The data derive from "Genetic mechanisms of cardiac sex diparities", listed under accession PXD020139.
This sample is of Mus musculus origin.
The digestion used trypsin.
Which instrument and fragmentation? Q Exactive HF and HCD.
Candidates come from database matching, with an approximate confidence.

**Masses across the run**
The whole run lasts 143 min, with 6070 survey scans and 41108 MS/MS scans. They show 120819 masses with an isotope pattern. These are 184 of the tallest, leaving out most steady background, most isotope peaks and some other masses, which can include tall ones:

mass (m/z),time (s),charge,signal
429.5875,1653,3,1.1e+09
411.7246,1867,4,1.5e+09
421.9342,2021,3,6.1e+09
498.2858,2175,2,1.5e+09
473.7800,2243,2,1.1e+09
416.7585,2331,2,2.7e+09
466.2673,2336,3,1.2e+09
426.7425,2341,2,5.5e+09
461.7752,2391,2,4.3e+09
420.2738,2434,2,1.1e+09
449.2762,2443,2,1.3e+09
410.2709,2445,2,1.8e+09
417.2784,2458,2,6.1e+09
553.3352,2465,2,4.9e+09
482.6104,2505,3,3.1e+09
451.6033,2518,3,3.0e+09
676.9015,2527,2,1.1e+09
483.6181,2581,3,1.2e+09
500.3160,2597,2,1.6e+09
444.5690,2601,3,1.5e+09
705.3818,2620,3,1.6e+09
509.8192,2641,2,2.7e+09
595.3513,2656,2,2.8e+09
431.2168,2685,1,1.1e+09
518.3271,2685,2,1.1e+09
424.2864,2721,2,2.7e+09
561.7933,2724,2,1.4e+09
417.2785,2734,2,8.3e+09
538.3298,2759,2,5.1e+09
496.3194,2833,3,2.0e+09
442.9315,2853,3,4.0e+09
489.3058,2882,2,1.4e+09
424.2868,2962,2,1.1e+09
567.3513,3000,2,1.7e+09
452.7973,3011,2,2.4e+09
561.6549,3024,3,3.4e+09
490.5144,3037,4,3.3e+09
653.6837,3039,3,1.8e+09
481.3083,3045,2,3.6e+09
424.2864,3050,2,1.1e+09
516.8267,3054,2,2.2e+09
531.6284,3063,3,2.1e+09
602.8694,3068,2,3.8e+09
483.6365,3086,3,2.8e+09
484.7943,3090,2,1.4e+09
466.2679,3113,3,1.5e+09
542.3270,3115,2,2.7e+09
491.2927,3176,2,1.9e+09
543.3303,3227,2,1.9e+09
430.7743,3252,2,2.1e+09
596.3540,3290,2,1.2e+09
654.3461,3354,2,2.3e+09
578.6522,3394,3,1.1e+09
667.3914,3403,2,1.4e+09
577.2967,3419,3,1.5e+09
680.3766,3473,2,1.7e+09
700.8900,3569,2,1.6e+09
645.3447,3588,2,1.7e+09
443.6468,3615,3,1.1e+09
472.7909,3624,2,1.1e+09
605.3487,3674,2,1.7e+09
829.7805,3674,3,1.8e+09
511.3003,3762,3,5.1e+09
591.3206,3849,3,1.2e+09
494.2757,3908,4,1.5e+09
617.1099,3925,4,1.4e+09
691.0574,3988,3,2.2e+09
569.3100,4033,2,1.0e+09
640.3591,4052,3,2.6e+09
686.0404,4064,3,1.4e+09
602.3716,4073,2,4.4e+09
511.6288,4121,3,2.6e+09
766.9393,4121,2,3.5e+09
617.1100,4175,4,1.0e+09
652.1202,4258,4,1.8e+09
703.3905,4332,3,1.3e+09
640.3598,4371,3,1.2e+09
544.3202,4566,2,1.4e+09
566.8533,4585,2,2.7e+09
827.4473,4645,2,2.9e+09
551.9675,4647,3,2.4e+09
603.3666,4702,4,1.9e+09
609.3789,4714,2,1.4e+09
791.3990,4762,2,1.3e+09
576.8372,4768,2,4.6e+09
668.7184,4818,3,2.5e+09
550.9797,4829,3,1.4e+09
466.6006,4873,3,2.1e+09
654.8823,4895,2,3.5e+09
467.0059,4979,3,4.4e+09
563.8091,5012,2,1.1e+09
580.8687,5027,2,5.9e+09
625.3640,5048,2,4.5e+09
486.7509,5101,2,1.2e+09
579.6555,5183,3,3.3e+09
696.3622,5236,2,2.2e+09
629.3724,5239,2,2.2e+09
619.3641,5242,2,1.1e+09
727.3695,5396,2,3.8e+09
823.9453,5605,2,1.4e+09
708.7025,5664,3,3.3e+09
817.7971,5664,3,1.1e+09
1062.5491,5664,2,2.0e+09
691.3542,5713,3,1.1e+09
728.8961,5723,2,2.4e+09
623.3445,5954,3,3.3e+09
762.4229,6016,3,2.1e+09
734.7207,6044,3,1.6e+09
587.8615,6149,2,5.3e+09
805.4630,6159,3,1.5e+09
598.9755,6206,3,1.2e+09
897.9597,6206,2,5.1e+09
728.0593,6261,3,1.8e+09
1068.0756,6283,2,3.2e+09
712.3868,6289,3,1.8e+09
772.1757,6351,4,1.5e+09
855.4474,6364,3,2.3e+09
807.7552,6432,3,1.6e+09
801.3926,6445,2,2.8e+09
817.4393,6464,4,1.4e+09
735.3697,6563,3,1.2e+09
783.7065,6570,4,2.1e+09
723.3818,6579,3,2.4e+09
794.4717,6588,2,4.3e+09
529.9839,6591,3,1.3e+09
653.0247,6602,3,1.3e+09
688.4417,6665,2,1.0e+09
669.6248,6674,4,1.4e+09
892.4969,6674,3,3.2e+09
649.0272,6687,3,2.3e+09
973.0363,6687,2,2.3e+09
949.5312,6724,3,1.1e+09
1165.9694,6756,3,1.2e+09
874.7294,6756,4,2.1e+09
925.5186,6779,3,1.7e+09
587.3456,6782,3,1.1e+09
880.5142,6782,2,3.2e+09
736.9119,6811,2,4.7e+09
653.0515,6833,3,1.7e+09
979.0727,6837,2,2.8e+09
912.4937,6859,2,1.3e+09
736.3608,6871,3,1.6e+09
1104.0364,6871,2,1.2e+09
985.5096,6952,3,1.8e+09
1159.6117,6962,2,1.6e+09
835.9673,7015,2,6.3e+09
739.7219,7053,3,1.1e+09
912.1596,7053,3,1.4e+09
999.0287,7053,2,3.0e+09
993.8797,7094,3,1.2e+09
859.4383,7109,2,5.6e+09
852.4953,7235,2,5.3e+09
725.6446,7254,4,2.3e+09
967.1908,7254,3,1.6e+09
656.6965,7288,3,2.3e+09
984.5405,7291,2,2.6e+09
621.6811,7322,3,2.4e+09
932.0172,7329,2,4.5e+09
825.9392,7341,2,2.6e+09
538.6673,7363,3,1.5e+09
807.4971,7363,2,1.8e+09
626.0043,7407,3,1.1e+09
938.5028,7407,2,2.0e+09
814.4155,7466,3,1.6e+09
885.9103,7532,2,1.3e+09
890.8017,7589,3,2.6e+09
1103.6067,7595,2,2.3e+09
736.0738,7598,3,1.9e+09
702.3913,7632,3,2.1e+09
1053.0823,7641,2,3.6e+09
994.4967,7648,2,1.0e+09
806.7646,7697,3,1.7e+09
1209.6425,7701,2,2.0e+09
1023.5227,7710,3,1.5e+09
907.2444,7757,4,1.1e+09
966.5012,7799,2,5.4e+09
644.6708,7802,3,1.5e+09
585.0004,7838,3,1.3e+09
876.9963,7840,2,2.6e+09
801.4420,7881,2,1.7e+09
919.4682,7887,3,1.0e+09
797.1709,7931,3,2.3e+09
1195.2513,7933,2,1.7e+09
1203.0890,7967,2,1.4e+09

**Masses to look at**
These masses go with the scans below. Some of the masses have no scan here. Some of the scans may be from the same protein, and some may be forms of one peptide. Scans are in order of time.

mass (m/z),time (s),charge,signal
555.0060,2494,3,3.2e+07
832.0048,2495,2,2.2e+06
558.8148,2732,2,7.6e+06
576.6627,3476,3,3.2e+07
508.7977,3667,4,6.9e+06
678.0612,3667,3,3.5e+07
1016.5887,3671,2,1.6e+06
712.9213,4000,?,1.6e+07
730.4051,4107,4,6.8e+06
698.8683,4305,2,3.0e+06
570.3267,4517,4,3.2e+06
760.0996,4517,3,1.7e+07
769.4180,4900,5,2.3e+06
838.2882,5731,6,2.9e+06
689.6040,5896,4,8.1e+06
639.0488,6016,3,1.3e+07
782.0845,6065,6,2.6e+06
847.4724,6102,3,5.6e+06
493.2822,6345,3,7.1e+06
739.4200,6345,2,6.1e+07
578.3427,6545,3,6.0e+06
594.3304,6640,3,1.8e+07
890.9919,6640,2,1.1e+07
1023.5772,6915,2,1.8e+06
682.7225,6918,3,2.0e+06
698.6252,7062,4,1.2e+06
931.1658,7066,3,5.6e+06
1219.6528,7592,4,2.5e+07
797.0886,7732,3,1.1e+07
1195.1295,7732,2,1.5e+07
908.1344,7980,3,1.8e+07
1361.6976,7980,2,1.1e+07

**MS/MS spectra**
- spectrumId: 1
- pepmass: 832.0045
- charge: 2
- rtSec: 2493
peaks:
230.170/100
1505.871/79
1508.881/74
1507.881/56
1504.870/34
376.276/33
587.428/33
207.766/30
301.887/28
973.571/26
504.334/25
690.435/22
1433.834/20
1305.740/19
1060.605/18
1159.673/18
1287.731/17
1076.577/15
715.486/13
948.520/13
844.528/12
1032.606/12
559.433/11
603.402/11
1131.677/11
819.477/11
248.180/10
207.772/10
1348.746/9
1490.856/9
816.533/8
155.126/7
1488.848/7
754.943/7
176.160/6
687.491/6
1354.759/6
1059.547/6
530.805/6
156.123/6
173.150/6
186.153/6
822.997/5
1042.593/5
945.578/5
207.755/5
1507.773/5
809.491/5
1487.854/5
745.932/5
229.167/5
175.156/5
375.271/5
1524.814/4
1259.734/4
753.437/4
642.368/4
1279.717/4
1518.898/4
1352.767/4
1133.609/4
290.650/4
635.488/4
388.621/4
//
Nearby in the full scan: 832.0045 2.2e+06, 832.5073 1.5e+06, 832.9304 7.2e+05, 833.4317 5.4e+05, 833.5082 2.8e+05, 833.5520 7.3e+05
Proposed sequence: [TMT6plex]-K[TMT6plex]QEESVQK[TMT6plex] (99%)
From: ATPase family AAA domain-containing protein 3A (Atad3a, Q925I1)
Peak labels:
230.17: whole tag
376.28: y1
587.43: b1
973.57: b4
504.33: y2
690.44: y4
1060.61: b5
1159.67: b6
1287.73: b7
1076.58: y7
715.49: b2
948.52: y6
844.53: b3
1032.61: a5
559.43: a1
603.40: y3
1131.68: a6
819.48: y5
816.53: a3
687.49: a2
1059.55: y7-NH3
530.81: b5++
823.00: precursor-H2O++
1042.59: b5-H2O
945.58: a4
1259.73: a7

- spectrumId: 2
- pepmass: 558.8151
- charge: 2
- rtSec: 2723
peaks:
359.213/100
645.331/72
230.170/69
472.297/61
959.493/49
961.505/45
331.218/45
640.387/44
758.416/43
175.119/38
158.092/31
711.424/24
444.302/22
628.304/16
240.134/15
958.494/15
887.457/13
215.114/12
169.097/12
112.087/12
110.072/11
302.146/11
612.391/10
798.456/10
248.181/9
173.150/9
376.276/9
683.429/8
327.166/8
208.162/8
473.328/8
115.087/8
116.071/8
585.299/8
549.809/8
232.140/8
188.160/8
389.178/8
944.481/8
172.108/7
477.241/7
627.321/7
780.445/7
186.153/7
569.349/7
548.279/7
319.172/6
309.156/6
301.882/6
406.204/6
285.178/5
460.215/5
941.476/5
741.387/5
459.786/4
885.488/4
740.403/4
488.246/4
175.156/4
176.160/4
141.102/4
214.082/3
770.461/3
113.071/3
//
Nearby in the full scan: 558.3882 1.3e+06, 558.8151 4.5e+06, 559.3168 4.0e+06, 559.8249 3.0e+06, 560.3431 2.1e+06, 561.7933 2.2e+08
Proposed sequence: [TMT6plex]-ELPAASSGR (99%)
From: Cardiomyopathy-associated protein 5 (Cmya5, Q70KF4)
Peak labels:
359.21: b1
645.33: y7
230.17: whole tag
472.30: b2
331.22: a1
640.39: b4
758.42: y8
175.12: y1
158.09: y1-NH3
711.42: b5
444.30: a2
628.30: y7-NH3
240.13: internal-PAA
215.11: y2-NH3
169.10: internal-PA
112.09: imm. R-NH3
302.15: y3-NH3
612.39: a4
798.46: b6
683.43: a5
327.17: internal-PAAS
549.81: precursor-H2O++
232.14: y2
389.18: y4-NH3
477.24: y5
627.32: y7-H2O
780.45: b6-H2O
569.35: b3
548.28: y6
319.17: y3
406.20: y4
460.22: y5-NH3
741.39: y8-NH3
885.49: b7
740.40: y8-H2O
141.10: internal-PA-CO
770.46: a6

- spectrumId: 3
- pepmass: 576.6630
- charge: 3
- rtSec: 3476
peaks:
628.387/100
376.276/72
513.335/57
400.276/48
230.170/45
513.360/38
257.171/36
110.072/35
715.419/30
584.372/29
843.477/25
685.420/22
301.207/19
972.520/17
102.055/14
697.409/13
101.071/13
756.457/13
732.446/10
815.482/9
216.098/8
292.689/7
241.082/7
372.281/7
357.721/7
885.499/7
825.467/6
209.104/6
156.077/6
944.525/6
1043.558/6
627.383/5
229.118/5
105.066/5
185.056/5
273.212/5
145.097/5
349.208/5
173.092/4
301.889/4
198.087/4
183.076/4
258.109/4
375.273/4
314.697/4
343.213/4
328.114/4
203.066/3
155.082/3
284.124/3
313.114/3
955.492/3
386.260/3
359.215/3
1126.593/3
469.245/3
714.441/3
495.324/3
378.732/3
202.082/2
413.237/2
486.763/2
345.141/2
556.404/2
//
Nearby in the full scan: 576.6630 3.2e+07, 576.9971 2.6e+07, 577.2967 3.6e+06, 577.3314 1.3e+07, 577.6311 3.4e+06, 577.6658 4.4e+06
Proposed sequence: [TMT6plex]-AVLDSQEATAHK[TMT6plex] (99%)
From: Cardiomyopathy-associated protein 5 (Cmya5, Q70KF4)
Peak labels:
628.39: b4
376.28: y1
513.34: y2
400.28: b2
230.17: whole tag
513.36: b3
257.17: y2++
110.07: imm. H
715.42: b5
584.37: y3
843.48: b6
685.42: y4
301.21: b1
972.52: b7
102.06: imm. E
697.41: b5-H2O
101.07: imm. Q
756.46: y5
815.48: a6
216.10: internal-SQ
292.69: y3++
372.28: a2
885.50: y6
825.47: b6-H2O
209.10: internal-AH
944.53: a7
1043.56: b8
229.12: internal-LD
185.06: internal-DS-H2O
273.21: a1
145.10: internal-AT-CO
173.09: internal-AT
198.09: internal-SQ-H2O
258.11: internal-QE
343.21: y4++
203.07: internal-DS
155.08: internal-AT-H2O
955.49: b7-NH3
1126.59: b9-H2O
495.32: y2-H2O
378.73: y5++
345.14: internal-SQE

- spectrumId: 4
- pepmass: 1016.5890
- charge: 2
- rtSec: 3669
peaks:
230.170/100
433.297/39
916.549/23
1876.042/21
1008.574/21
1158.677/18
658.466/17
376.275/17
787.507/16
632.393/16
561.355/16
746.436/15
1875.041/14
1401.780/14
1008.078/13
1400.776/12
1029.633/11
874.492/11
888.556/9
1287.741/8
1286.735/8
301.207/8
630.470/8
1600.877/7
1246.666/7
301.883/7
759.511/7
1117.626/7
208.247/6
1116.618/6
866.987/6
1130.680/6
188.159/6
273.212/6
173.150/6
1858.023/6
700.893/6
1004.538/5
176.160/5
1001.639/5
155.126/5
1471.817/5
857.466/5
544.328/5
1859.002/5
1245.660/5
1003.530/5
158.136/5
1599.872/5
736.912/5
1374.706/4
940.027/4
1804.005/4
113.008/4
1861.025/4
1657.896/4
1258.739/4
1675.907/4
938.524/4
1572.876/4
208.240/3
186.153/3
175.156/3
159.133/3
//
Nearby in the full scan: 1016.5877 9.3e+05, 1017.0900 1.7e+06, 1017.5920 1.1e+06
Proposed sequence: [TMT6plex]-AK[TMT6plex]EELEQNAQGK[TMT6plex] (99%)
From: Cardiomyopathy-associated protein 5 (Cmya5, Q70KF4)
Peak labels:
230.17: whole tag
433.30: y2
916.55: b4
1008.57: precursor-NH3++ iso1
1158.68: b6
658.47: b2
376.28: y1
787.51: b3
632.39: y4
561.36: y3
746.44: y5
1401.78: b8 iso1
1008.08: precursor-NH3++
1400.78: b8
1029.63: b5
874.49: y6
888.56: a4
1287.74: b7 iso1
1286.74: b7
301.21: b1
630.47: a2
1600.88: b10 iso1
1246.67: y9 iso1
759.51: a3
1117.63: y8 iso1
1116.62: y8
1130.68: a6
273.21: a1
700.89: b8++
1004.54: y7 iso1
1001.64: a5
1471.82: b9
857.47: y6-NH3
544.33: y3-NH3
1245.66: y9
1003.53: y7
1599.87: b10
1374.71: y10
1258.74: a7

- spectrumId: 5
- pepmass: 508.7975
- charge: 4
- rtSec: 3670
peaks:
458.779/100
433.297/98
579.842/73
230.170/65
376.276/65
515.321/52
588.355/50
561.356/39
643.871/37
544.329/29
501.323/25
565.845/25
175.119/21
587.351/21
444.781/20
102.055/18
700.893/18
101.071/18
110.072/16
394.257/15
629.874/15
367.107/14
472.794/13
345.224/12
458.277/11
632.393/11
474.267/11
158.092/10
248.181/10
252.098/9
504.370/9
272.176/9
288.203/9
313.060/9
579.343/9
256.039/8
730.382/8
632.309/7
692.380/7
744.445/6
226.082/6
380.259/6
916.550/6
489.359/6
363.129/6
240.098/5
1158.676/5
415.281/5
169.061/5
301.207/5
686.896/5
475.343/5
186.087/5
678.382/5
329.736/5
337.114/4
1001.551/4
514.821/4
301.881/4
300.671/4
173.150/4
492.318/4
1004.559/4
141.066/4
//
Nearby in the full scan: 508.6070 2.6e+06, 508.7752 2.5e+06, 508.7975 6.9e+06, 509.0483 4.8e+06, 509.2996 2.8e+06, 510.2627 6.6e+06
The same neutral mass as scan 4, in a different charge state and at about the same time. Recurring here: scan 4's b1, b4, b6, b8++, y1, y2, y3 and y4.
Proposed sequence: [TMT6plex]-AK[TMT6plex]EELEQNAQGK[TMT6plex] (99%)
From: Cardiomyopathy-associated protein 5 (Cmya5, Q70KF4)
Peak labels:
458.78: b4++
433.30: y2
579.84: b6++
230.17: whole tag
376.28: y1
515.32: b5++
561.36: y3
643.87: b7++
544.33: y3-NH3
102.06: imm. E
700.89: b8++
101.07: imm. Q
394.26: b3++
632.39: y4
158.09: internal-NA-CO
692.38: b8-NH3++
916.55: b4
1158.68: b6
301.21: b1
186.09: internal-NA
329.74: b2++

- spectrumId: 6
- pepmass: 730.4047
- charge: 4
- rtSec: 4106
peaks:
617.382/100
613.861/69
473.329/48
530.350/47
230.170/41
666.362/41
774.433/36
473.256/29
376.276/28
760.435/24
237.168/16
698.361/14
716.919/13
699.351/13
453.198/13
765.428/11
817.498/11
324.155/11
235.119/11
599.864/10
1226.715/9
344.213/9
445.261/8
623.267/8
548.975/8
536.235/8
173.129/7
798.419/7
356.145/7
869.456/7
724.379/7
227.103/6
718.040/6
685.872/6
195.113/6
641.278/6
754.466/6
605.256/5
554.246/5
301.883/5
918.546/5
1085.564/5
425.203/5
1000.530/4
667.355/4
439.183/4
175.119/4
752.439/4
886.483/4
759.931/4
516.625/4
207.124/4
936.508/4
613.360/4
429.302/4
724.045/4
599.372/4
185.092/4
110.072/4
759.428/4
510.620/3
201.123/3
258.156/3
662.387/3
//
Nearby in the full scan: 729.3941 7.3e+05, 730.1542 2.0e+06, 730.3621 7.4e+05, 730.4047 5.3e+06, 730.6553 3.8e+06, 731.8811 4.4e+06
Proposed sequence: [TMT6plex]-NEPEVAK[TMT6plex]PHSPPEETSISGPK[TMT6plex] selected as M+1 (99%)
From: Cardiomyopathy-associated protein 5 (Cmya5, Q70KF4)
Peak labels:
617.38: y4
613.86: b7++
473.33: y2
530.35: y3
230.17: whole tag
774.43: b10++
473.26: b2
376.28: y1
237.17: y2++
699.35: b4
453.20: internal-PPEE
765.43: b10-H2O++
817.50: y6
324.16: internal-PPE
235.12: internal-PH
1226.72: b7
344.21: b1
445.26: a2
548.98: b11+++
173.13: internal-SI-CO
798.42: b5
356.15: internal-EPE
869.46: b6
227.10: internal-EP
685.87: y11++
195.11: internal-PP
641.28: internal-PPEETS
754.47: internal-PEVAK[TMT6plex]
554.25: internal-PPEET
918.55: y7
1085.56: b16-H2O++
1000.53: b14++
667.36: b14+++
516.63: b10+++
207.12: internal-PH-CO
429.30: internal-AK[TMT6plex]
599.37: y4-H2O
185.09: internal-SP
110.07: imm. H
201.12: internal-SI
662.39: b8++

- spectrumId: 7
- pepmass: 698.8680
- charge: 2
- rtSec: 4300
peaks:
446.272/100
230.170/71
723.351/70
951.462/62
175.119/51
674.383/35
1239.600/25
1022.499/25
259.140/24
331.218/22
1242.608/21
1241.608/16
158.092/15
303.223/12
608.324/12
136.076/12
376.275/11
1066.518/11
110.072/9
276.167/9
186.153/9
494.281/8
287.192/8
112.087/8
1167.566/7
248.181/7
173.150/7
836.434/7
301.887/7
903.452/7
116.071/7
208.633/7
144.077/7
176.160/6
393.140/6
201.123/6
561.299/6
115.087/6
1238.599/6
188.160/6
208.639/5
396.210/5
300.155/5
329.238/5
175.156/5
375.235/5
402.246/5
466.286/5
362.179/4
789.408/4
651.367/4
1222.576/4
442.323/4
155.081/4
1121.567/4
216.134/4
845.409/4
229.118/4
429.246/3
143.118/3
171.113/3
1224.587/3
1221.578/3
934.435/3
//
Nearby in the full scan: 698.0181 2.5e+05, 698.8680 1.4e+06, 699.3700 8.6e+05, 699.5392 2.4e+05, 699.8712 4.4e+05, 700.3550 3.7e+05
Proposed sequence: [TMT6plex]-TYNDIDAVTR (99%)
From: Trafficking kinesin-binding protein 1 (Trak1, Q6PD31)
Peak labels:
446.27: y4
230.17: whole tag
723.35: b4
951.46: b6
175.12: y1
674.38: y6
1022.50: b7
259.14: y2-NH3
331.22: b1
158.09: y1-NH3
303.22: a1
608.32: b3
136.08: imm. Y
1066.52: y9
276.17: y2
494.28: b2
112.09: imm. R-NH3
836.43: b5
903.45: y8
393.14: internal-YND
201.12: internal-VT
561.30: y5
300.16: internal-IDA
375.24: y3
466.29: a2
789.41: y7
1121.57: b8
229.12: internal-DI
429.25: y4-NH3
143.12: internal-AV-CO
171.11: internal-AV
934.44: b6-NH3

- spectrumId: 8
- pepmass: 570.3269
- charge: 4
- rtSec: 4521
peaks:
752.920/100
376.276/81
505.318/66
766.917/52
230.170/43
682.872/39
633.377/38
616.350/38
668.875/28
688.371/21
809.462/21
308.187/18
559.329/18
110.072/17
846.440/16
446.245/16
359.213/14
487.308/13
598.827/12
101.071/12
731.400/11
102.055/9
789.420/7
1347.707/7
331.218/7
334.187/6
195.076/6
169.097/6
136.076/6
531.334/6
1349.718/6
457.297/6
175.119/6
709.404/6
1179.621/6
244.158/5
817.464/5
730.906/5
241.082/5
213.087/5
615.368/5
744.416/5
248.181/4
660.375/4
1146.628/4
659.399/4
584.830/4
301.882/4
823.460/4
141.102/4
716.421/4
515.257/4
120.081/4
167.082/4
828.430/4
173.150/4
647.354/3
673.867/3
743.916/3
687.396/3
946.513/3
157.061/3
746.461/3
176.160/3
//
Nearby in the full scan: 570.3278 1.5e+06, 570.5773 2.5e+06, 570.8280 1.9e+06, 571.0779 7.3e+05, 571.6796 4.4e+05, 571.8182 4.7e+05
Proposed sequence: [TMT6plex]-ESLETGPPRPAPAIQEK[TMT6plex] (99%)
From: Cardiomyopathy-associated protein 5 (Cmya5, Q70KF4)
Peak labels:
376.28: y1
505.32: y2
766.92: b13++
230.17: whole tag
682.87: b11++
633.38: y3
616.35: y3-NH3
688.37: b4
308.19: y3-H2O++
559.33: b3
846.44: b6
446.25: b2
359.21: b1
487.31: y2-H2O
598.83: b9++
101.07: imm. Q
731.40: b12++
102.06: imm. E
789.42: b5
1347.71: b11-NH3
331.22: a1
169.10: internal-PA
531.33: a3
1179.62: b9-NH3
244.16: y2-H2O++
615.37: y3-H2O
660.38: a4
659.40: y10-H2O++
823.46: b14++
141.10: internal-PA-CO
828.43: b6-H2O
647.35: b10++
673.87: b11-H2O++
746.46: y4

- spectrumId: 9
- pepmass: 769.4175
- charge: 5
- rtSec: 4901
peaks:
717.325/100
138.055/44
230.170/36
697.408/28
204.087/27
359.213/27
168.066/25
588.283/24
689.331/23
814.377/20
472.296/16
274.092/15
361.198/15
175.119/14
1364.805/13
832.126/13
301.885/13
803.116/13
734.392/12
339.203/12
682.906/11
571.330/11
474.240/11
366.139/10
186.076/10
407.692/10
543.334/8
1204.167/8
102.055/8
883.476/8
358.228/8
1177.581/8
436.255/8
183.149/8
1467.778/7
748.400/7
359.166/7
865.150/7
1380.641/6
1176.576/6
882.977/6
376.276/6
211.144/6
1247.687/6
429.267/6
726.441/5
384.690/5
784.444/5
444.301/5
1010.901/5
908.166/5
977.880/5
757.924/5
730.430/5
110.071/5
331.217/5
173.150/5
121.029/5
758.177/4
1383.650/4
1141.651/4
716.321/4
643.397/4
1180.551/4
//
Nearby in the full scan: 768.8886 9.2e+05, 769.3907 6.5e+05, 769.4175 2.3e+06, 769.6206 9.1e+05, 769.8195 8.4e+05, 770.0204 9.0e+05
Proposed sequence: [TMT6plex]-EDNEPPPLQVSPTSK[TMT6plex]PTVPNDK[TMT6plex]HEEITR selected as M+1 (90%)
From: Cardiomyopathy-associated protein 5 (Cmya5, Q70KF4)
Peak labels:
717.33: b4
230.17: whole tag
359.21: b1
588.28: b3
689.33: a4
814.38: b5
175.12: y1
832.13: y18+++
803.12: y17+++
734.39: y10++
339.20: internal-PLQ
571.33: y7++
474.24: b2
1204.17: y17++
102.06: imm. E
883.48: y13++ iso1
436.26: internal-PPLQ
1467.78: y10
865.15: y19+++
882.98: y13++
1247.69: y18++
977.88: y22+++
110.07: imm. H
331.22: a1
1141.65: y7
643.40: internal-PTSK[TMT6plex]

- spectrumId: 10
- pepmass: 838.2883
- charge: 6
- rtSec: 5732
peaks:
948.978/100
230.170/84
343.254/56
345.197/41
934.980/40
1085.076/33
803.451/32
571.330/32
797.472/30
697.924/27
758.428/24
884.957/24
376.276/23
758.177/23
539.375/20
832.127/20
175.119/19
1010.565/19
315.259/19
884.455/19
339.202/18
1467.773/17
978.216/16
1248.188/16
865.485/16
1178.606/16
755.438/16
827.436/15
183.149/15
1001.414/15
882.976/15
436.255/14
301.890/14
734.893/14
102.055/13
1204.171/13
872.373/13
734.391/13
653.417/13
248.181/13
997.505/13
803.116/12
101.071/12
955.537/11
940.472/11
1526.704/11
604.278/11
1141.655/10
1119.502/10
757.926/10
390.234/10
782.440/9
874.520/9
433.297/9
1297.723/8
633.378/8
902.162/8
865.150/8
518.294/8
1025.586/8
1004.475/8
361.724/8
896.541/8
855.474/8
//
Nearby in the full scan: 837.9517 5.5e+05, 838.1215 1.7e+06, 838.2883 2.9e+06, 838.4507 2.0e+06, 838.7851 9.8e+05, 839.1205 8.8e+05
Proposed sequence: [TMT6plex]-LPVNSGVEVEREDNEPPPLQVSPTSK[TMT6plex]PTVPNDK[TMT6plex]HEEITR selected as M+3 (90%)
From: Cardiomyopathy-associated protein 5 (Cmya5, Q70KF4)
Peak labels:
948.98: b15++
230.17: whole tag
343.25: b1
803.45: y17+++ iso1
571.33: y7++
797.47: b6
884.96: b14++ iso1
539.38: b3
832.13: y18+++
175.12: y1
315.26: a1
884.46: b14++
339.20: internal-PLQ
1467.77: y10
865.49: y19+++ iso1
827.44: b13++
882.98: y13++
436.26: internal-PPLQ
734.89: y10++ iso1
102.06: imm. E
1204.17: y17++
734.39: y10++
653.42: b4
997.51: b16++
803.12: y17+++
101.07: imm. Q
940.47: b15-NH3++
1141.66: y7
865.15: y19+++
518.29: y4
1025.59: b8
896.54: b7

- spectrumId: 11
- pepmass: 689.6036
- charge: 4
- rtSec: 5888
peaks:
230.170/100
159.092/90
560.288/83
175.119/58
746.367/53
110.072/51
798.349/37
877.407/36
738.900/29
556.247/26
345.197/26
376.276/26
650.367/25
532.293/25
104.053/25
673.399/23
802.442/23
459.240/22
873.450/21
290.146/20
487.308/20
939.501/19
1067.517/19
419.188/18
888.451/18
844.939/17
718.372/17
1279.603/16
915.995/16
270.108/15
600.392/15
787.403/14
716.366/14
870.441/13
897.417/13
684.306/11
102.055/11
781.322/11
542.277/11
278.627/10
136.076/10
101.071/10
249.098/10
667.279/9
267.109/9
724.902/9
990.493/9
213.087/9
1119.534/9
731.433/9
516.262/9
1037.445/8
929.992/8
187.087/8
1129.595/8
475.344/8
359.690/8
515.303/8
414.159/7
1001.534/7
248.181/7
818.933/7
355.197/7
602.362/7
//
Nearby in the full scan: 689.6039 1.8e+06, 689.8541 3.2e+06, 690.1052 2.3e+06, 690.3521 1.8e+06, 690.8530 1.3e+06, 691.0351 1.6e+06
Proposed sequence: [TMT6plex]-DNTWMLEK[TMT6plex]PDGLVNQHEDR (99%)
From: a variant or close relative of Cardiomyopathy-associated protein 5 (Cmya5, Q70KF4)
Peak labels:
230.17: whole tag
159.09: imm. W
560.29: b3
175.12: y1
746.37: b4
110.07: imm. H
798.35: y6
877.41: b5
738.90: b8++
556.25: y4
345.20: b1
532.29: a3
104.05: imm. M
459.24: b2
873.45: b11++
290.15: y2
487.31: internal-EK[TMT6plex]
1067.52: y9
419.19: y3
844.94: b10++
718.37: a4
1279.60: y11
270.11: internal-PDG
600.39: internal-LEK[TMT6plex]
897.42: y7
684.31: y5
102.06: imm. E
781.32: y6-NH3
542.28: b3-H2O
278.63: y4++
101.07: imm. Q
249.10: internal-HE-H2O
667.28: y5-NH3
267.11: internal-HE
990.49: b6
213.09: internal-PD
1119.53: b7
731.43: internal-MLEK[TMT6plex]
929.99: b12++
818.93: y12++

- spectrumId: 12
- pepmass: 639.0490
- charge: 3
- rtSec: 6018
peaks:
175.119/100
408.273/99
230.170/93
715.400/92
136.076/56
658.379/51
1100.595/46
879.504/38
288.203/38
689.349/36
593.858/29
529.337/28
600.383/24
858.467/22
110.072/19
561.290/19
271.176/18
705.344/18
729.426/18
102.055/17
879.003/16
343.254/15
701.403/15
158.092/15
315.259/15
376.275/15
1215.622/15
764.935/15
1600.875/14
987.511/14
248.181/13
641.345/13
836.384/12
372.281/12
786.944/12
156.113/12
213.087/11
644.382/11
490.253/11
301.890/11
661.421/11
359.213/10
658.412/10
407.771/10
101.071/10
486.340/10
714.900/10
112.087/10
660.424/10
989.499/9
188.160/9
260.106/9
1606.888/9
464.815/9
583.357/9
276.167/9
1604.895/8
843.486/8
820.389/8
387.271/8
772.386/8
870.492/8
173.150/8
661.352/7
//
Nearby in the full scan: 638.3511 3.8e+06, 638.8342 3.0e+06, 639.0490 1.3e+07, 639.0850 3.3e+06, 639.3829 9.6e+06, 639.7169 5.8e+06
Proposed sequence: [TMT6plex]-LK[TMT6plex]DLEEENVVLR (99%)
From: Trafficking kinesin-binding protein 1 (Trak1, Q6PD31)
Peak labels:
175.12: y1
408.27: b3++
230.17: whole tag
715.40: b8++
658.38: b7++
1100.60: y9
288.20: y2
593.86: b6++
529.34: b5++
600.38: y5
858.47: y7
271.18: y2-NH3
729.43: y6
102.06: imm. E
343.25: b1
158.09: y1-NH3
315.26: a1
1215.62: y10
764.94: b9++
987.51: y8
786.94: y11++
486.34: y4
112.09: imm. R-NH3
464.82: b4++
583.36: y5-NH3
387.27: y3

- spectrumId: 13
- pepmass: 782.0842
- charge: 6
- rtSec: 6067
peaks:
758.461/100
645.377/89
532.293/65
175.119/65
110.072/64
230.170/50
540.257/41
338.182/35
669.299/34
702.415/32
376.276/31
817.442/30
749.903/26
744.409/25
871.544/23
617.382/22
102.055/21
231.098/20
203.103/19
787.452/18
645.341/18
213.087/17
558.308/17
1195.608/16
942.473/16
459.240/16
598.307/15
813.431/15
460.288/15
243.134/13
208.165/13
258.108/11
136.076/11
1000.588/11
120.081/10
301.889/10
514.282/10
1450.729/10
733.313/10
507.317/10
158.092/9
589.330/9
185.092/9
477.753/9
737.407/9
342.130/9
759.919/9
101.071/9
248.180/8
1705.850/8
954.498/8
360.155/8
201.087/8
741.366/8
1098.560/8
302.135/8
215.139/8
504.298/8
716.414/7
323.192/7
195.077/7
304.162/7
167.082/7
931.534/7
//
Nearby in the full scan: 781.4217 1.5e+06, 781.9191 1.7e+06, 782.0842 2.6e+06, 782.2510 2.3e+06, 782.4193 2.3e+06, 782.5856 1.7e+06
Proposed sequence: [TMT6plex]-TNSILLETEAADLGNEDHNK[TMT6plex]K[TMT6plex]PGTPGTPGSHDLETALR selected as M+1 (85%)
From: Trafficking kinesin-binding protein 1 (Trak1, Q6PD31)
Peak labels:
758.46: b5
645.38: b4
532.29: b3
175.12: y1
110.07: imm. H
230.17: whole tag
702.42: y6
817.44: y7
871.54: b6
617.38: a4
102.06: imm. E
231.10: internal-ET
203.10: internal-ET-CO
213.09: internal-ET-H2O
1195.61: y11
598.31: y11++
460.29: y4
243.13: internal-LE
258.11: internal-AAD
1000.59: b7
514.28: b3-H2O
1450.73: y14
158.09: y1-NH3
589.33: y5
477.75: y8++
1705.85: y17
954.50: y8
201.09: internal-EA
1098.56: y10
302.14: internal-TEA
215.14: internal-LE-CO
504.30: a3

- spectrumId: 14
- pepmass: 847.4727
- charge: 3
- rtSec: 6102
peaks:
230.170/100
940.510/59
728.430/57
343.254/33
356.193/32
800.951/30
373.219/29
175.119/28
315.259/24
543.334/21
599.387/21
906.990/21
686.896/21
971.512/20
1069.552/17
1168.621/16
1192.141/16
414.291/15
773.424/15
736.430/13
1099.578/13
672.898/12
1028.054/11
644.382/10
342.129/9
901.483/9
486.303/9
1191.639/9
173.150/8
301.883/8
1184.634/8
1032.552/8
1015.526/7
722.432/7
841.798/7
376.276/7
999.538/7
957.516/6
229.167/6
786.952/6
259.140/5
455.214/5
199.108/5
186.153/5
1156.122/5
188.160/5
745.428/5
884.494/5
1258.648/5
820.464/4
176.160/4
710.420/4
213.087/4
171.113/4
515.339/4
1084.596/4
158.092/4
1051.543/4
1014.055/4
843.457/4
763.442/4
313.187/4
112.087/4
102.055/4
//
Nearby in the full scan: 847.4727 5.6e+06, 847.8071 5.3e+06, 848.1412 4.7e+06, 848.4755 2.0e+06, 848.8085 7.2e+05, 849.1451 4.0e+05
Proposed sequence: [TMT6plex]-IAETEQNK[TMT6plex]VEPDELLPTR (99%)
From: Cardiomyopathy-associated protein 5 (Cmya5, Q70KF4)
Peak labels:
230.17: whole tag
940.51: y8
728.43: y6
343.25: b1
356.19: y3-NH3
800.95: b10++
373.22: y3
175.12: y1
315.26: a1
543.33: b3
599.39: y5
906.99: b12++
686.90: b8++
971.51: b13++
1069.55: y9
1168.62: y10
414.29: b2
773.42: b5
736.43: b9++
1099.58: y17++
1028.05: b14++
644.38: b4
342.13: internal-EPD
901.48: b6
486.30: y4
1015.53: b7
841.80: precursor-NH3+++
999.54: y15++
259.14: y2-NH3
455.21: internal-PDEL
199.11: internal-PT
745.43: a5
884.49: y13++
820.46: y12++
710.42: y6-H2O
213.09: internal-PD
171.11: internal-PT-CO
515.34: a3
1084.60: b15++
158.09: y1-NH3
1051.54: y9-H2O
843.46: y7
763.44: y11++
112.09: imm. R-NH3
102.06: imm. E

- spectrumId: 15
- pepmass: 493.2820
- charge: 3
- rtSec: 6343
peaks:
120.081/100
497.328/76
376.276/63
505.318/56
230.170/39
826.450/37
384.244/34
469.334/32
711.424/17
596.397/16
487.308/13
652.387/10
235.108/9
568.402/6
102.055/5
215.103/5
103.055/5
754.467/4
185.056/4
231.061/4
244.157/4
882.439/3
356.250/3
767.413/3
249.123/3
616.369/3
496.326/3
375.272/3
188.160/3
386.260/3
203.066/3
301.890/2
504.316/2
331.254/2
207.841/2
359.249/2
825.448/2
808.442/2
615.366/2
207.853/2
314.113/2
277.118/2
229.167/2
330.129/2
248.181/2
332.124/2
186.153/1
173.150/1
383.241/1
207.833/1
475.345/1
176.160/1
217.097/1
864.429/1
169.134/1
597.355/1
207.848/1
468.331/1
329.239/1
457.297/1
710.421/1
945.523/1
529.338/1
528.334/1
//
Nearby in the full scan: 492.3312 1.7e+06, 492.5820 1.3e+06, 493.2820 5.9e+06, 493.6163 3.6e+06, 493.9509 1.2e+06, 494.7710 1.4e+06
Proposed sequence: [TMT6plex]-PGLVDDFEK[TMT6plex] (99%)
From: ATP synthase peripheral stalk subunit d, mitochondrial (Atp5pd, Q9DCX2)
Peak labels:
120.08: imm. F
497.33: b3
376.28: y1
505.32: y2
230.17: whole tag
826.45: b6
384.24: b2
469.33: a3
711.42: b5
596.40: b4
487.31: y2-H2O
652.39: y3
568.40: a4
102.06: imm. E
215.10: internal-VD
231.06: internal-DD
244.16: y2-H2O++
882.44: y5
356.25: a2
767.41: y4
249.12: internal-FE-CO
203.07: internal-DD-CO
359.25: y1-NH3
808.44: b6-H2O
277.12: internal-FE
330.13: internal-VDD
864.43: y5-H2O

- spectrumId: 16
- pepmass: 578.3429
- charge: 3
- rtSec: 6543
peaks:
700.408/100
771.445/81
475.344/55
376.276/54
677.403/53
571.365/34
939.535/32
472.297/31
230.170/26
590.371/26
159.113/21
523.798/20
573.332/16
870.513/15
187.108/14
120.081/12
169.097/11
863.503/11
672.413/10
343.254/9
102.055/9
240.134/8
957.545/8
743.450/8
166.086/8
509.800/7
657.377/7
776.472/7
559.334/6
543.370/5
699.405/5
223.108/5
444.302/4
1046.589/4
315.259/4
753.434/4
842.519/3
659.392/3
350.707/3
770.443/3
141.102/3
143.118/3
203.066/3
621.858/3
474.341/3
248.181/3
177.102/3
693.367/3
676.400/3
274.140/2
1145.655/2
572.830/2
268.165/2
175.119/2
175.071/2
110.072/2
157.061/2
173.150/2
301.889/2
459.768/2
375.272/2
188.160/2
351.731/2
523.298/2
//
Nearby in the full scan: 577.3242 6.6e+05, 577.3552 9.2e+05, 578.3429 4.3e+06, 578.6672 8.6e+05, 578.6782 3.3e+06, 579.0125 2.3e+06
Proposed sequence: [TMT6plex]-LEVEAVSVSDVK[TMT6plex] (99%)
From: Cardiomyopathy-associated protein 5 (Cmya5, Q70KF4)
Peak labels:
700.41: b4
771.45: b5
475.34: y2
376.28: y1
677.40: y4
571.37: b3
939.54: b7-H2O
472.30: b2
230.17: whole tag
590.37: y3
159.11: internal-VS-CO
870.51: b6
187.11: internal-VS
169.10: internal-VS-H2O
863.50: y6
672.41: a4
343.25: b1
102.06: imm. E
957.55: b7
743.45: a5
776.47: y5
543.37: a3
444.30: a2
315.26: a1
753.43: b5-H2O
842.52: a6
659.39: y4-H2O
203.07: internal-SD
274.14: internal-SVS
175.07: internal-SD-CO

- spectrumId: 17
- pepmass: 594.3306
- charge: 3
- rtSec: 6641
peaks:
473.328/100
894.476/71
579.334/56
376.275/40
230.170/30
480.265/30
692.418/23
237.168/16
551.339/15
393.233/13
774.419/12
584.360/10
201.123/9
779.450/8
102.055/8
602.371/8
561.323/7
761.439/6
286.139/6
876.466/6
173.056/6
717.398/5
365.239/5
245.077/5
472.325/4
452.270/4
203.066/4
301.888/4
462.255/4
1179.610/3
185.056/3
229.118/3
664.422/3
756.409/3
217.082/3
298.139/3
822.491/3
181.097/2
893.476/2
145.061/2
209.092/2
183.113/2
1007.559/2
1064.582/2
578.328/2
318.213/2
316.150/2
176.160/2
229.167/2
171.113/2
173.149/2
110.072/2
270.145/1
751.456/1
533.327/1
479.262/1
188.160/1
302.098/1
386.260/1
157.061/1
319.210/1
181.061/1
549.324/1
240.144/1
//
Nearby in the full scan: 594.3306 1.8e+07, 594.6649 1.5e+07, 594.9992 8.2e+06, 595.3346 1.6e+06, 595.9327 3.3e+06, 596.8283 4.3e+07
Proposed sequence: [TMT6plex]-YSVLSDLGDEPK[TMT6plex] (99%)
From: Cardiomyopathy-associated protein 5 (Cmya5, Q70KF4)
Peak labels:
473.33: y2
894.48: b6
579.33: b3
376.28: y1
230.17: whole tag
480.27: b2
692.42: b4
237.17: y2++
551.34: a3
393.23: b1
774.42: y5
584.36: y3-H2O
201.12: internal-LS
779.45: b5
102.06: imm. E
602.37: y3
561.32: b3-H2O
761.44: b5-H2O
286.14: internal-DLG
876.47: b6-H2O
173.06: internal-GD
717.40: y4
365.24: a1
245.08: internal-DE
452.27: a2
203.07: internal-SD
462.26: b2-H2O
1179.61: b9
185.06: internal-SD-H2O
229.12: internal-DL
664.42: a4
756.41: y5-H2O
217.08: internal-DE-CO
298.14: internal-LSD-H2O
145.06: internal-GD-CO
183.11: internal-LS-H2O
1007.56: b7
1064.58: b8
316.15: internal-LSD
171.11: internal-LG
751.46: a5
302.10: internal-GDE

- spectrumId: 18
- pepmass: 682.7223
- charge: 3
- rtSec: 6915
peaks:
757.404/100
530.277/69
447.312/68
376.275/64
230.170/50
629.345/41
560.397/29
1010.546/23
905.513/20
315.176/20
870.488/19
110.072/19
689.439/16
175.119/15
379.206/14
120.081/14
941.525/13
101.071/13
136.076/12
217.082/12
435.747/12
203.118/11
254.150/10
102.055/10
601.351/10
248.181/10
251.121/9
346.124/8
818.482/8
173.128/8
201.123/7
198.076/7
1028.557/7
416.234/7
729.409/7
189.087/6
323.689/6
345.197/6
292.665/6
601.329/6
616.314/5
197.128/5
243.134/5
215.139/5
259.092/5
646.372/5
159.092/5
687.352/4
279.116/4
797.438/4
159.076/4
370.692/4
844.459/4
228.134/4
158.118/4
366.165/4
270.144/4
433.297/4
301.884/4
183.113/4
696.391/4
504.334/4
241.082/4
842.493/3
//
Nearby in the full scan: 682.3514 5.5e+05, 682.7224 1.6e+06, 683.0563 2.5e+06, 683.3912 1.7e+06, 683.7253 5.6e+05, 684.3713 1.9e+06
Proposed sequence: [TMT6plex]-DANVQIASISEELAK[TMT6plex] (99%)
From: Trafficking kinesin-binding protein 1 (Trak1, Q6PD31)
Peak labels:
757.40: b5
530.28: b3
447.31: y2
376.28: y1
230.17: whole tag
629.35: b4
560.40: y3
1010.55: b8-H2O
905.51: y6
870.49: b6
689.44: y4
941.53: b7
101.07: imm. Q
217.08: internal-SE
102.06: imm. E
601.35: a4
346.12: internal-SEE
818.48: y5
173.13: internal-SI-CO
201.12: internal-SI
1028.56: b8
416.23: b2
729.41: a5
189.09: internal-SE-CO
345.20: b1
243.13: internal-EL
215.14: internal-EL-CO
259.09: internal-EE
159.08: internal-AS
228.13: internal-VQ
183.11: internal-SI-H2O
241.08: internal-EE-H2O
842.49: a6

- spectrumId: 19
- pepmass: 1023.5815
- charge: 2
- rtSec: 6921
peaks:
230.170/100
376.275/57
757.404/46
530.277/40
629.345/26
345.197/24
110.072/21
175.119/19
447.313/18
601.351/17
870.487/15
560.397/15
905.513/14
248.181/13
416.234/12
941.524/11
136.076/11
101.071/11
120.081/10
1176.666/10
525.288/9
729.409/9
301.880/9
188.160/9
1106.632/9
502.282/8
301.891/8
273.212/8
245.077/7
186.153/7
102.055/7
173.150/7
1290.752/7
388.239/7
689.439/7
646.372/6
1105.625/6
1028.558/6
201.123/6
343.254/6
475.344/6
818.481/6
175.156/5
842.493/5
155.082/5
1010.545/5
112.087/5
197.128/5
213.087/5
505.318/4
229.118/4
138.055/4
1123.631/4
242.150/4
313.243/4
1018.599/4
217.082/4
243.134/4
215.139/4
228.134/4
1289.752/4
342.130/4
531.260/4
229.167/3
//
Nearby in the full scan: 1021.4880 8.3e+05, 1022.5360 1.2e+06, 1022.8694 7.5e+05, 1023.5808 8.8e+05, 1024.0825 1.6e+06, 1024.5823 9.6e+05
The same neutral mass as scan 18, at another charge and at about the same time. Shared peaks include that scan's b7, b8, y1, y2, y3, y4, y5 and y6.
Proposed sequence: [TMT6plex]-DANVQIASISEELAK[TMT6plex] (99%)
From: Trafficking kinesin-binding protein 1 (Trak1, Q6PD31)
Peak labels:
230.17: whole tag
376.28: y1
757.40: b5
530.28: b3
629.35: b4
345.20: b1
447.31: y2
601.35: a4
870.49: b6
560.40: y3
905.51: y6
416.23: b2
941.52: b7
101.07: imm. Q
1176.67: y9
729.41: a5
1106.63: y8 iso1
502.28: a3
102.06: imm. E
388.24: a2
689.44: y4
1105.63: y8
1028.56: b8
201.12: internal-SI
818.48: y5
842.49: a6
1010.55: b8-H2O
1123.63: b9-H2O
242.15: internal-QI
1018.60: y7
217.08: internal-SE
243.13: internal-EL
215.14: internal-EL-CO
228.13: internal-VQ
1289.75: y10

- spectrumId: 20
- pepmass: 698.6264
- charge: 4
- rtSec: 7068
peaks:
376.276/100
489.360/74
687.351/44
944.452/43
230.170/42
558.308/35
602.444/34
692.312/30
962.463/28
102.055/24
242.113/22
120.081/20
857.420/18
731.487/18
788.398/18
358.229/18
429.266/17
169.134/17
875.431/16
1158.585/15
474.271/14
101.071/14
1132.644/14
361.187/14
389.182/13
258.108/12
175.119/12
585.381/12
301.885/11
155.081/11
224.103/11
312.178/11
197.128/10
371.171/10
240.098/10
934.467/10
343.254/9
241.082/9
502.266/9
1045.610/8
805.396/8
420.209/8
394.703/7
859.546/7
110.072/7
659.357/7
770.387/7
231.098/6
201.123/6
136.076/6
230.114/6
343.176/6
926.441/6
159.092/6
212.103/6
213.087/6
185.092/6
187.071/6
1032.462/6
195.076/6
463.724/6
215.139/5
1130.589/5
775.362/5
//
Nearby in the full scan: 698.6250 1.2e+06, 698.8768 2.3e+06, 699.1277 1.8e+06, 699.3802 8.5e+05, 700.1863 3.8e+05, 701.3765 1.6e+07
Proposed sequence: [TMT6plex]-QAEETSSPVPGSFLSGEQELIK[TMT6plex] (99%)
From: Cardiomyopathy-associated protein 5 (Cmya5, Q70KF4)
Peak labels:
376.28: y1
489.36: y2
687.35: b4
944.45: b7-H2O
230.17: whole tag
558.31: b3
602.44: y3
962.46: b7
102.06: imm. E
242.11: internal-PGS
120.08: imm. F
857.42: b6-H2O
731.49: y4
788.40: b5
358.23: b1
429.27: b2
169.13: internal-PV-CO
875.43: b6
1158.59: b9
101.07: imm. Q
1132.64: y8
389.18: internal-PGSF
258.11: internal-EQ
155.08: internal-PG
224.10: internal-PGS-H2O
197.13: internal-PV
240.10: internal-EQ-H2O
934.47: a7
502.27: internal-PGSFL
1045.61: y7
859.55: y5
659.36: a4
770.39: b5-H2O
231.10: internal-ET
201.12: internal-LS
230.11: internal-EQ-CO
213.09: internal-ET-H2O
185.09: internal-SP
187.07: internal-GE
1130.59: a9

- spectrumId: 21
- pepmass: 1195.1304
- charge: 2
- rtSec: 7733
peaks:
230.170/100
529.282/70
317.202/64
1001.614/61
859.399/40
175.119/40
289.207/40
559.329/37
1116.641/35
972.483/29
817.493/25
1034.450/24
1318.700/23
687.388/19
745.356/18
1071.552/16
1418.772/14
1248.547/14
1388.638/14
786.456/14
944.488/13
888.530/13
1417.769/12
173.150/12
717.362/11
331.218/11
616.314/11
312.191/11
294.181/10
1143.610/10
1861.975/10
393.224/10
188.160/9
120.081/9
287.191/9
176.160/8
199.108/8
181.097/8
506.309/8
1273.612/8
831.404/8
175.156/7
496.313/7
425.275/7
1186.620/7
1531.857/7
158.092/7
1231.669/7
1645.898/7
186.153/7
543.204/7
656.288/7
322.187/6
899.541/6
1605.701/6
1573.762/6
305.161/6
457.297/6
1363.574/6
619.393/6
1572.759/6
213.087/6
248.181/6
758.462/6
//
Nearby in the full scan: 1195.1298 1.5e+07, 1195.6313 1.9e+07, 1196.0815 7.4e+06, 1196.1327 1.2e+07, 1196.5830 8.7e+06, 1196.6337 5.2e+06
Proposed sequence: [TMT6plex]-SPDSENLVSDDLAPTLLAFR (99%)
From: Cardiomyopathy-associated protein 5 (Cmya5, Q70KF4)
Peak labels:
230.17: whole tag
529.28: b3
317.20: b1
1001.61: y9
859.40: b6
175.12: y1
289.21: a1
1116.64: y10
972.48: b7
817.49: y7
1318.70: y12
745.36: b5
1071.55: b8
1418.77: y13 iso1
1388.64: b11
944.49: a7
888.53: y8
1417.77: y13
717.36: a5
616.31: b4
312.19: internal-PTL
294.18: internal-PTL-H2O
393.22: y3
120.08: imm. F
199.11: internal-PT
181.10: internal-PT-H2O
506.31: y4
1273.61: b10
831.40: a6
496.31: internal-PTLLA
425.28: internal-PTLL
1186.62: precursor-NH3++
158.09: y1-NH3
1231.67: y11
543.20: internal-PDSEN
656.29: internal-PDSENL
322.19: y2
1573.76: b13 iso1
305.16: y2-NH3
619.39: y5
1572.76: b13
213.09: internal-PD

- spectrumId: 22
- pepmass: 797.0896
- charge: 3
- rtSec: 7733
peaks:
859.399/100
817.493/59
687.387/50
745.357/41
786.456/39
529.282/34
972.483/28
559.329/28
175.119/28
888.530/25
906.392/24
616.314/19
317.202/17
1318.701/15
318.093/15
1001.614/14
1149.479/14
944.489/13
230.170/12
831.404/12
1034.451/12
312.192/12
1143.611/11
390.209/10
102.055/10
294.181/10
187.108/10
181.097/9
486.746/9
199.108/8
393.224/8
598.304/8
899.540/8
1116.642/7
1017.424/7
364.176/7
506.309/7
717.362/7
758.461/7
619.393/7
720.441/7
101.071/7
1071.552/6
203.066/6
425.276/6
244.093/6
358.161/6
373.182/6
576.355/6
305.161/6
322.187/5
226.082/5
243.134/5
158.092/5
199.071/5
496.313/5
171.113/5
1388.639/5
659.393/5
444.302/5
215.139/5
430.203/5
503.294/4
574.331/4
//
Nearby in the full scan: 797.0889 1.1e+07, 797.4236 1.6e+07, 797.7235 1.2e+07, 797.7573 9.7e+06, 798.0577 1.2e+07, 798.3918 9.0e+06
Same neutral mass as scan 21, in a different charge state and at about the same time. The peaks in common include scan 21's y3, y4, y5, y7, y8, y9, y10 and y12.
Proposed sequence: [TMT6plex]-SPDSENLVSDDLAPTLLAFR (99%)
From: Cardiomyopathy-associated protein 5 (Cmya5, Q70KF4)
Peak labels:
859.40: b6
817.49: y7
745.36: b5
529.28: b3
972.48: b7
175.12: y1
888.53: y8
616.31: b4
317.20: b1
1318.70: y12
318.09: internal-SDD
1001.61: y9
944.49: a7
230.17: whole tag
831.40: a6
312.19: internal-PTL
102.06: imm. E
294.18: internal-PTL-H2O
187.11: internal-VS
181.10: internal-PT-H2O
199.11: internal-PT
393.22: y3
598.30: b4-H2O
1116.64: y10
506.31: y4
717.36: a5
619.39: y5
720.44: y6
1071.55: b8
203.07: internal-DS
425.28: internal-PTLL
244.09: internal-EN
305.16: y2-NH3
322.19: y2
226.08: internal-EN-H2O
158.09: y1-NH3
496.31: internal-PTLLA
171.11: internal-PT-CO
1388.64: b11
215.14: internal-TL

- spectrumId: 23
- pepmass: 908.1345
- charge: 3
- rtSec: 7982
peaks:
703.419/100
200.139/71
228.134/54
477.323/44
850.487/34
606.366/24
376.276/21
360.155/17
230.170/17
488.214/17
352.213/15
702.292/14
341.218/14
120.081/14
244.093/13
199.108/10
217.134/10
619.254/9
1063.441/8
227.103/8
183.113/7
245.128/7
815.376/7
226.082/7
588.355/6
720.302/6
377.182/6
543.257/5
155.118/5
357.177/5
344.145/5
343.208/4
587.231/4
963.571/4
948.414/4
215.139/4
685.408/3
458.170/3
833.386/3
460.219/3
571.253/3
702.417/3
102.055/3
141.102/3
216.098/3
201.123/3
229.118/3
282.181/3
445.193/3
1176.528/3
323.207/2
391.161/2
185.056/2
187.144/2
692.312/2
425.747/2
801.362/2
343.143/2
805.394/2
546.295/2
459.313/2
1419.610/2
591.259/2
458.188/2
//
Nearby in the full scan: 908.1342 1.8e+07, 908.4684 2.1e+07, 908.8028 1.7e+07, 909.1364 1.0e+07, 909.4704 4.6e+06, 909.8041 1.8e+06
Proposed sequence: NIIPFDQMTIDDLNEIFPETK[TMT6plex] (90%)
From: ATP synthase peripheral stalk subunit d, mitochondrial (Atp5pd, Q9DCX2)
Peak labels:
703.42: y4
200.14: a2
228.13: b2
477.32: y2
850.49: y5
606.37: y3
376.28: y1
360.16: internal-PFD
230.17: whole tag
488.21: internal-PFDQ
352.21: y4++
341.22: b3
120.08: imm. F
244.09: internal-DQ
199.11: internal-PE-CO
217.13: internal-PF-CO
619.25: internal-PFDQM
227.10: internal-PE
245.13: internal-PF
588.36: y3-H2O
720.30: internal-PFDQMT
357.18: internal-LNE
344.15: internal-IDD
343.21: y4-H2O++
963.57: y6
215.14: internal-TI
685.41: y4-H2O
102.06: imm. E
216.10: internal-DQ-CO
201.12: internal-ID-CO
229.12: internal-ID
445.19: internal-TIDD
323.21: b3-H2O
391.16: internal-FDQ
187.14: internal-TI-CO
425.75: y5++
459.31: y2-H2O
458.19: internal-DDLN

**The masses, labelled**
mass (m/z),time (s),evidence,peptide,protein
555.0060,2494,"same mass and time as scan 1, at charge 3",[TMT6plex]-K[TMT6plex]QEESVQK[TMT6plex],Atad3a
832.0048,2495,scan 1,[TMT6plex]-K[TMT6plex]QEESVQK[TMT6plex],Atad3a
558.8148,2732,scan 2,[TMT6plex]-ELPAASSGR,Cmya5
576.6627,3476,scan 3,[TMT6plex]-AVLDSQEATAHK[TMT6plex],Cmya5
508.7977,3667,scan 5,[TMT6plex]-AK[TMT6plex]EELEQNAQGK[TMT6plex],Cmya5
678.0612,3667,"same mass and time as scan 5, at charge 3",[TMT6plex]-AK[TMT6plex]EELEQNAQGK[TMT6plex],Cmya5
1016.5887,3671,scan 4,[TMT6plex]-AK[TMT6plex]EELEQNAQGK[TMT6plex],Cmya5
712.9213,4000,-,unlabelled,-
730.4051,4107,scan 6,[TMT6plex]-NEPEVAK[TMT6plex]PHSPPEETSISGPK[TMT6plex] selected as M+1,Cmya5
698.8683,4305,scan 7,[TMT6plex]-TYNDIDAVTR,Trak1
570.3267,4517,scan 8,[TMT6plex]-ESLETGPPRPAPAIQEK[TMT6plex],Cmya5
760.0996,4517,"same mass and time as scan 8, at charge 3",[TMT6plex]-ESLETGPPRPAPAIQEK[TMT6plex],Cmya5
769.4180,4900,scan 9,[TMT6plex]-EDNEPPPLQVSPTSK[TMT6plex]PTVPNDK[TMT6plex]HEEITR selected as M+1,Cmya5
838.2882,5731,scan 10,[TMT6plex]-LPVNSGVEVEREDNEPPPLQVSPTSK[TMT6plex]PTVPNDK[TMT6plex]HEEITR selected as M+3,Cmya5
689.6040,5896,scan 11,[TMT6plex]-DNTWMLEK[TMT6plex]PDGLVNQHEDR,a variant or close relative of Cmya5
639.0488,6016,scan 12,[TMT6plex]-LK[TMT6plex]DLEEENVVLR,Trak1
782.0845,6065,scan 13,[TMT6plex]-TNSILLETEAADLGNEDHNK[TMT6plex]K[TMT6plex]PGTPGTPGSHDLETALR selected as M+1,Trak1
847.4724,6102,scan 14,[TMT6plex]-IAETEQNK[TMT6plex]VEPDELLPTR,Cmya5
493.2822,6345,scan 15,[TMT6plex]-PGLVDDFEK[TMT6plex],Atp5pd
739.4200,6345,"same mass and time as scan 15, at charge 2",[TMT6plex]-PGLVDDFEK[TMT6plex],Atp5pd
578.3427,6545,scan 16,[TMT6plex]-LEVEAVSVSDVK[TMT6plex],Cmya5
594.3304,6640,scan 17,[TMT6plex]-YSVLSDLGDEPK[TMT6plex],Cmya5
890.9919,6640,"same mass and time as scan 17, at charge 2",[TMT6plex]-YSVLSDLGDEPK[TMT6plex],Cmya5
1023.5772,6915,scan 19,[TMT6plex]-DANVQIASISEELAK[TMT6plex],Trak1
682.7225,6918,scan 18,[TMT6plex]-DANVQIASISEELAK[TMT6plex],Trak1
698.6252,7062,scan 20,[TMT6plex]-QAEETSSPVPGSFLSGEQELIK[TMT6plex],Cmya5
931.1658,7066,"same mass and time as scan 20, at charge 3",[TMT6plex]-QAEETSSPVPGSFLSGEQELIK[TMT6plex],Cmya5
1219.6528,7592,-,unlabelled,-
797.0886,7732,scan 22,[TMT6plex]-SPDSENLVSDDLAPTLLAFR,Cmya5
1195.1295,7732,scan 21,[TMT6plex]-SPDSENLVSDDLAPTLLAFR,Cmya5
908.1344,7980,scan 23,NIIPFDQMTIDDLNEIFPETK[TMT6plex],Atp5pd
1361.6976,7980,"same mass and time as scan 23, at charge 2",NIIPFDQMTIDDLNEIFPETK[TMT6plex],Atp5pd

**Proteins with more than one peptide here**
- Scans 2, 3, 4, 5, 6, 8, 9, 10, 11, 14, 16, 17, 20, 21 and 22: 13 peptides of Cardiomyopathy-associated protein 5 (Cmya5, Q70KF4) or of its close relatives.
- Scans 7, 12, 13, 18 and 19: 4 peptides of Trafficking kinesin-binding protein 1 (Trak1, Q6PD31). These scans cover residues 107-116, 216-227, 257-271 and 460-497 of its 939 residues.
- Scans 15 and 23: 2 peptides of ATP synthase peripheral stalk subunit d, mitochondrial (Atp5pd, Q9DCX2). These scans cover residues 64-72 and 124-144 of its 161 residues.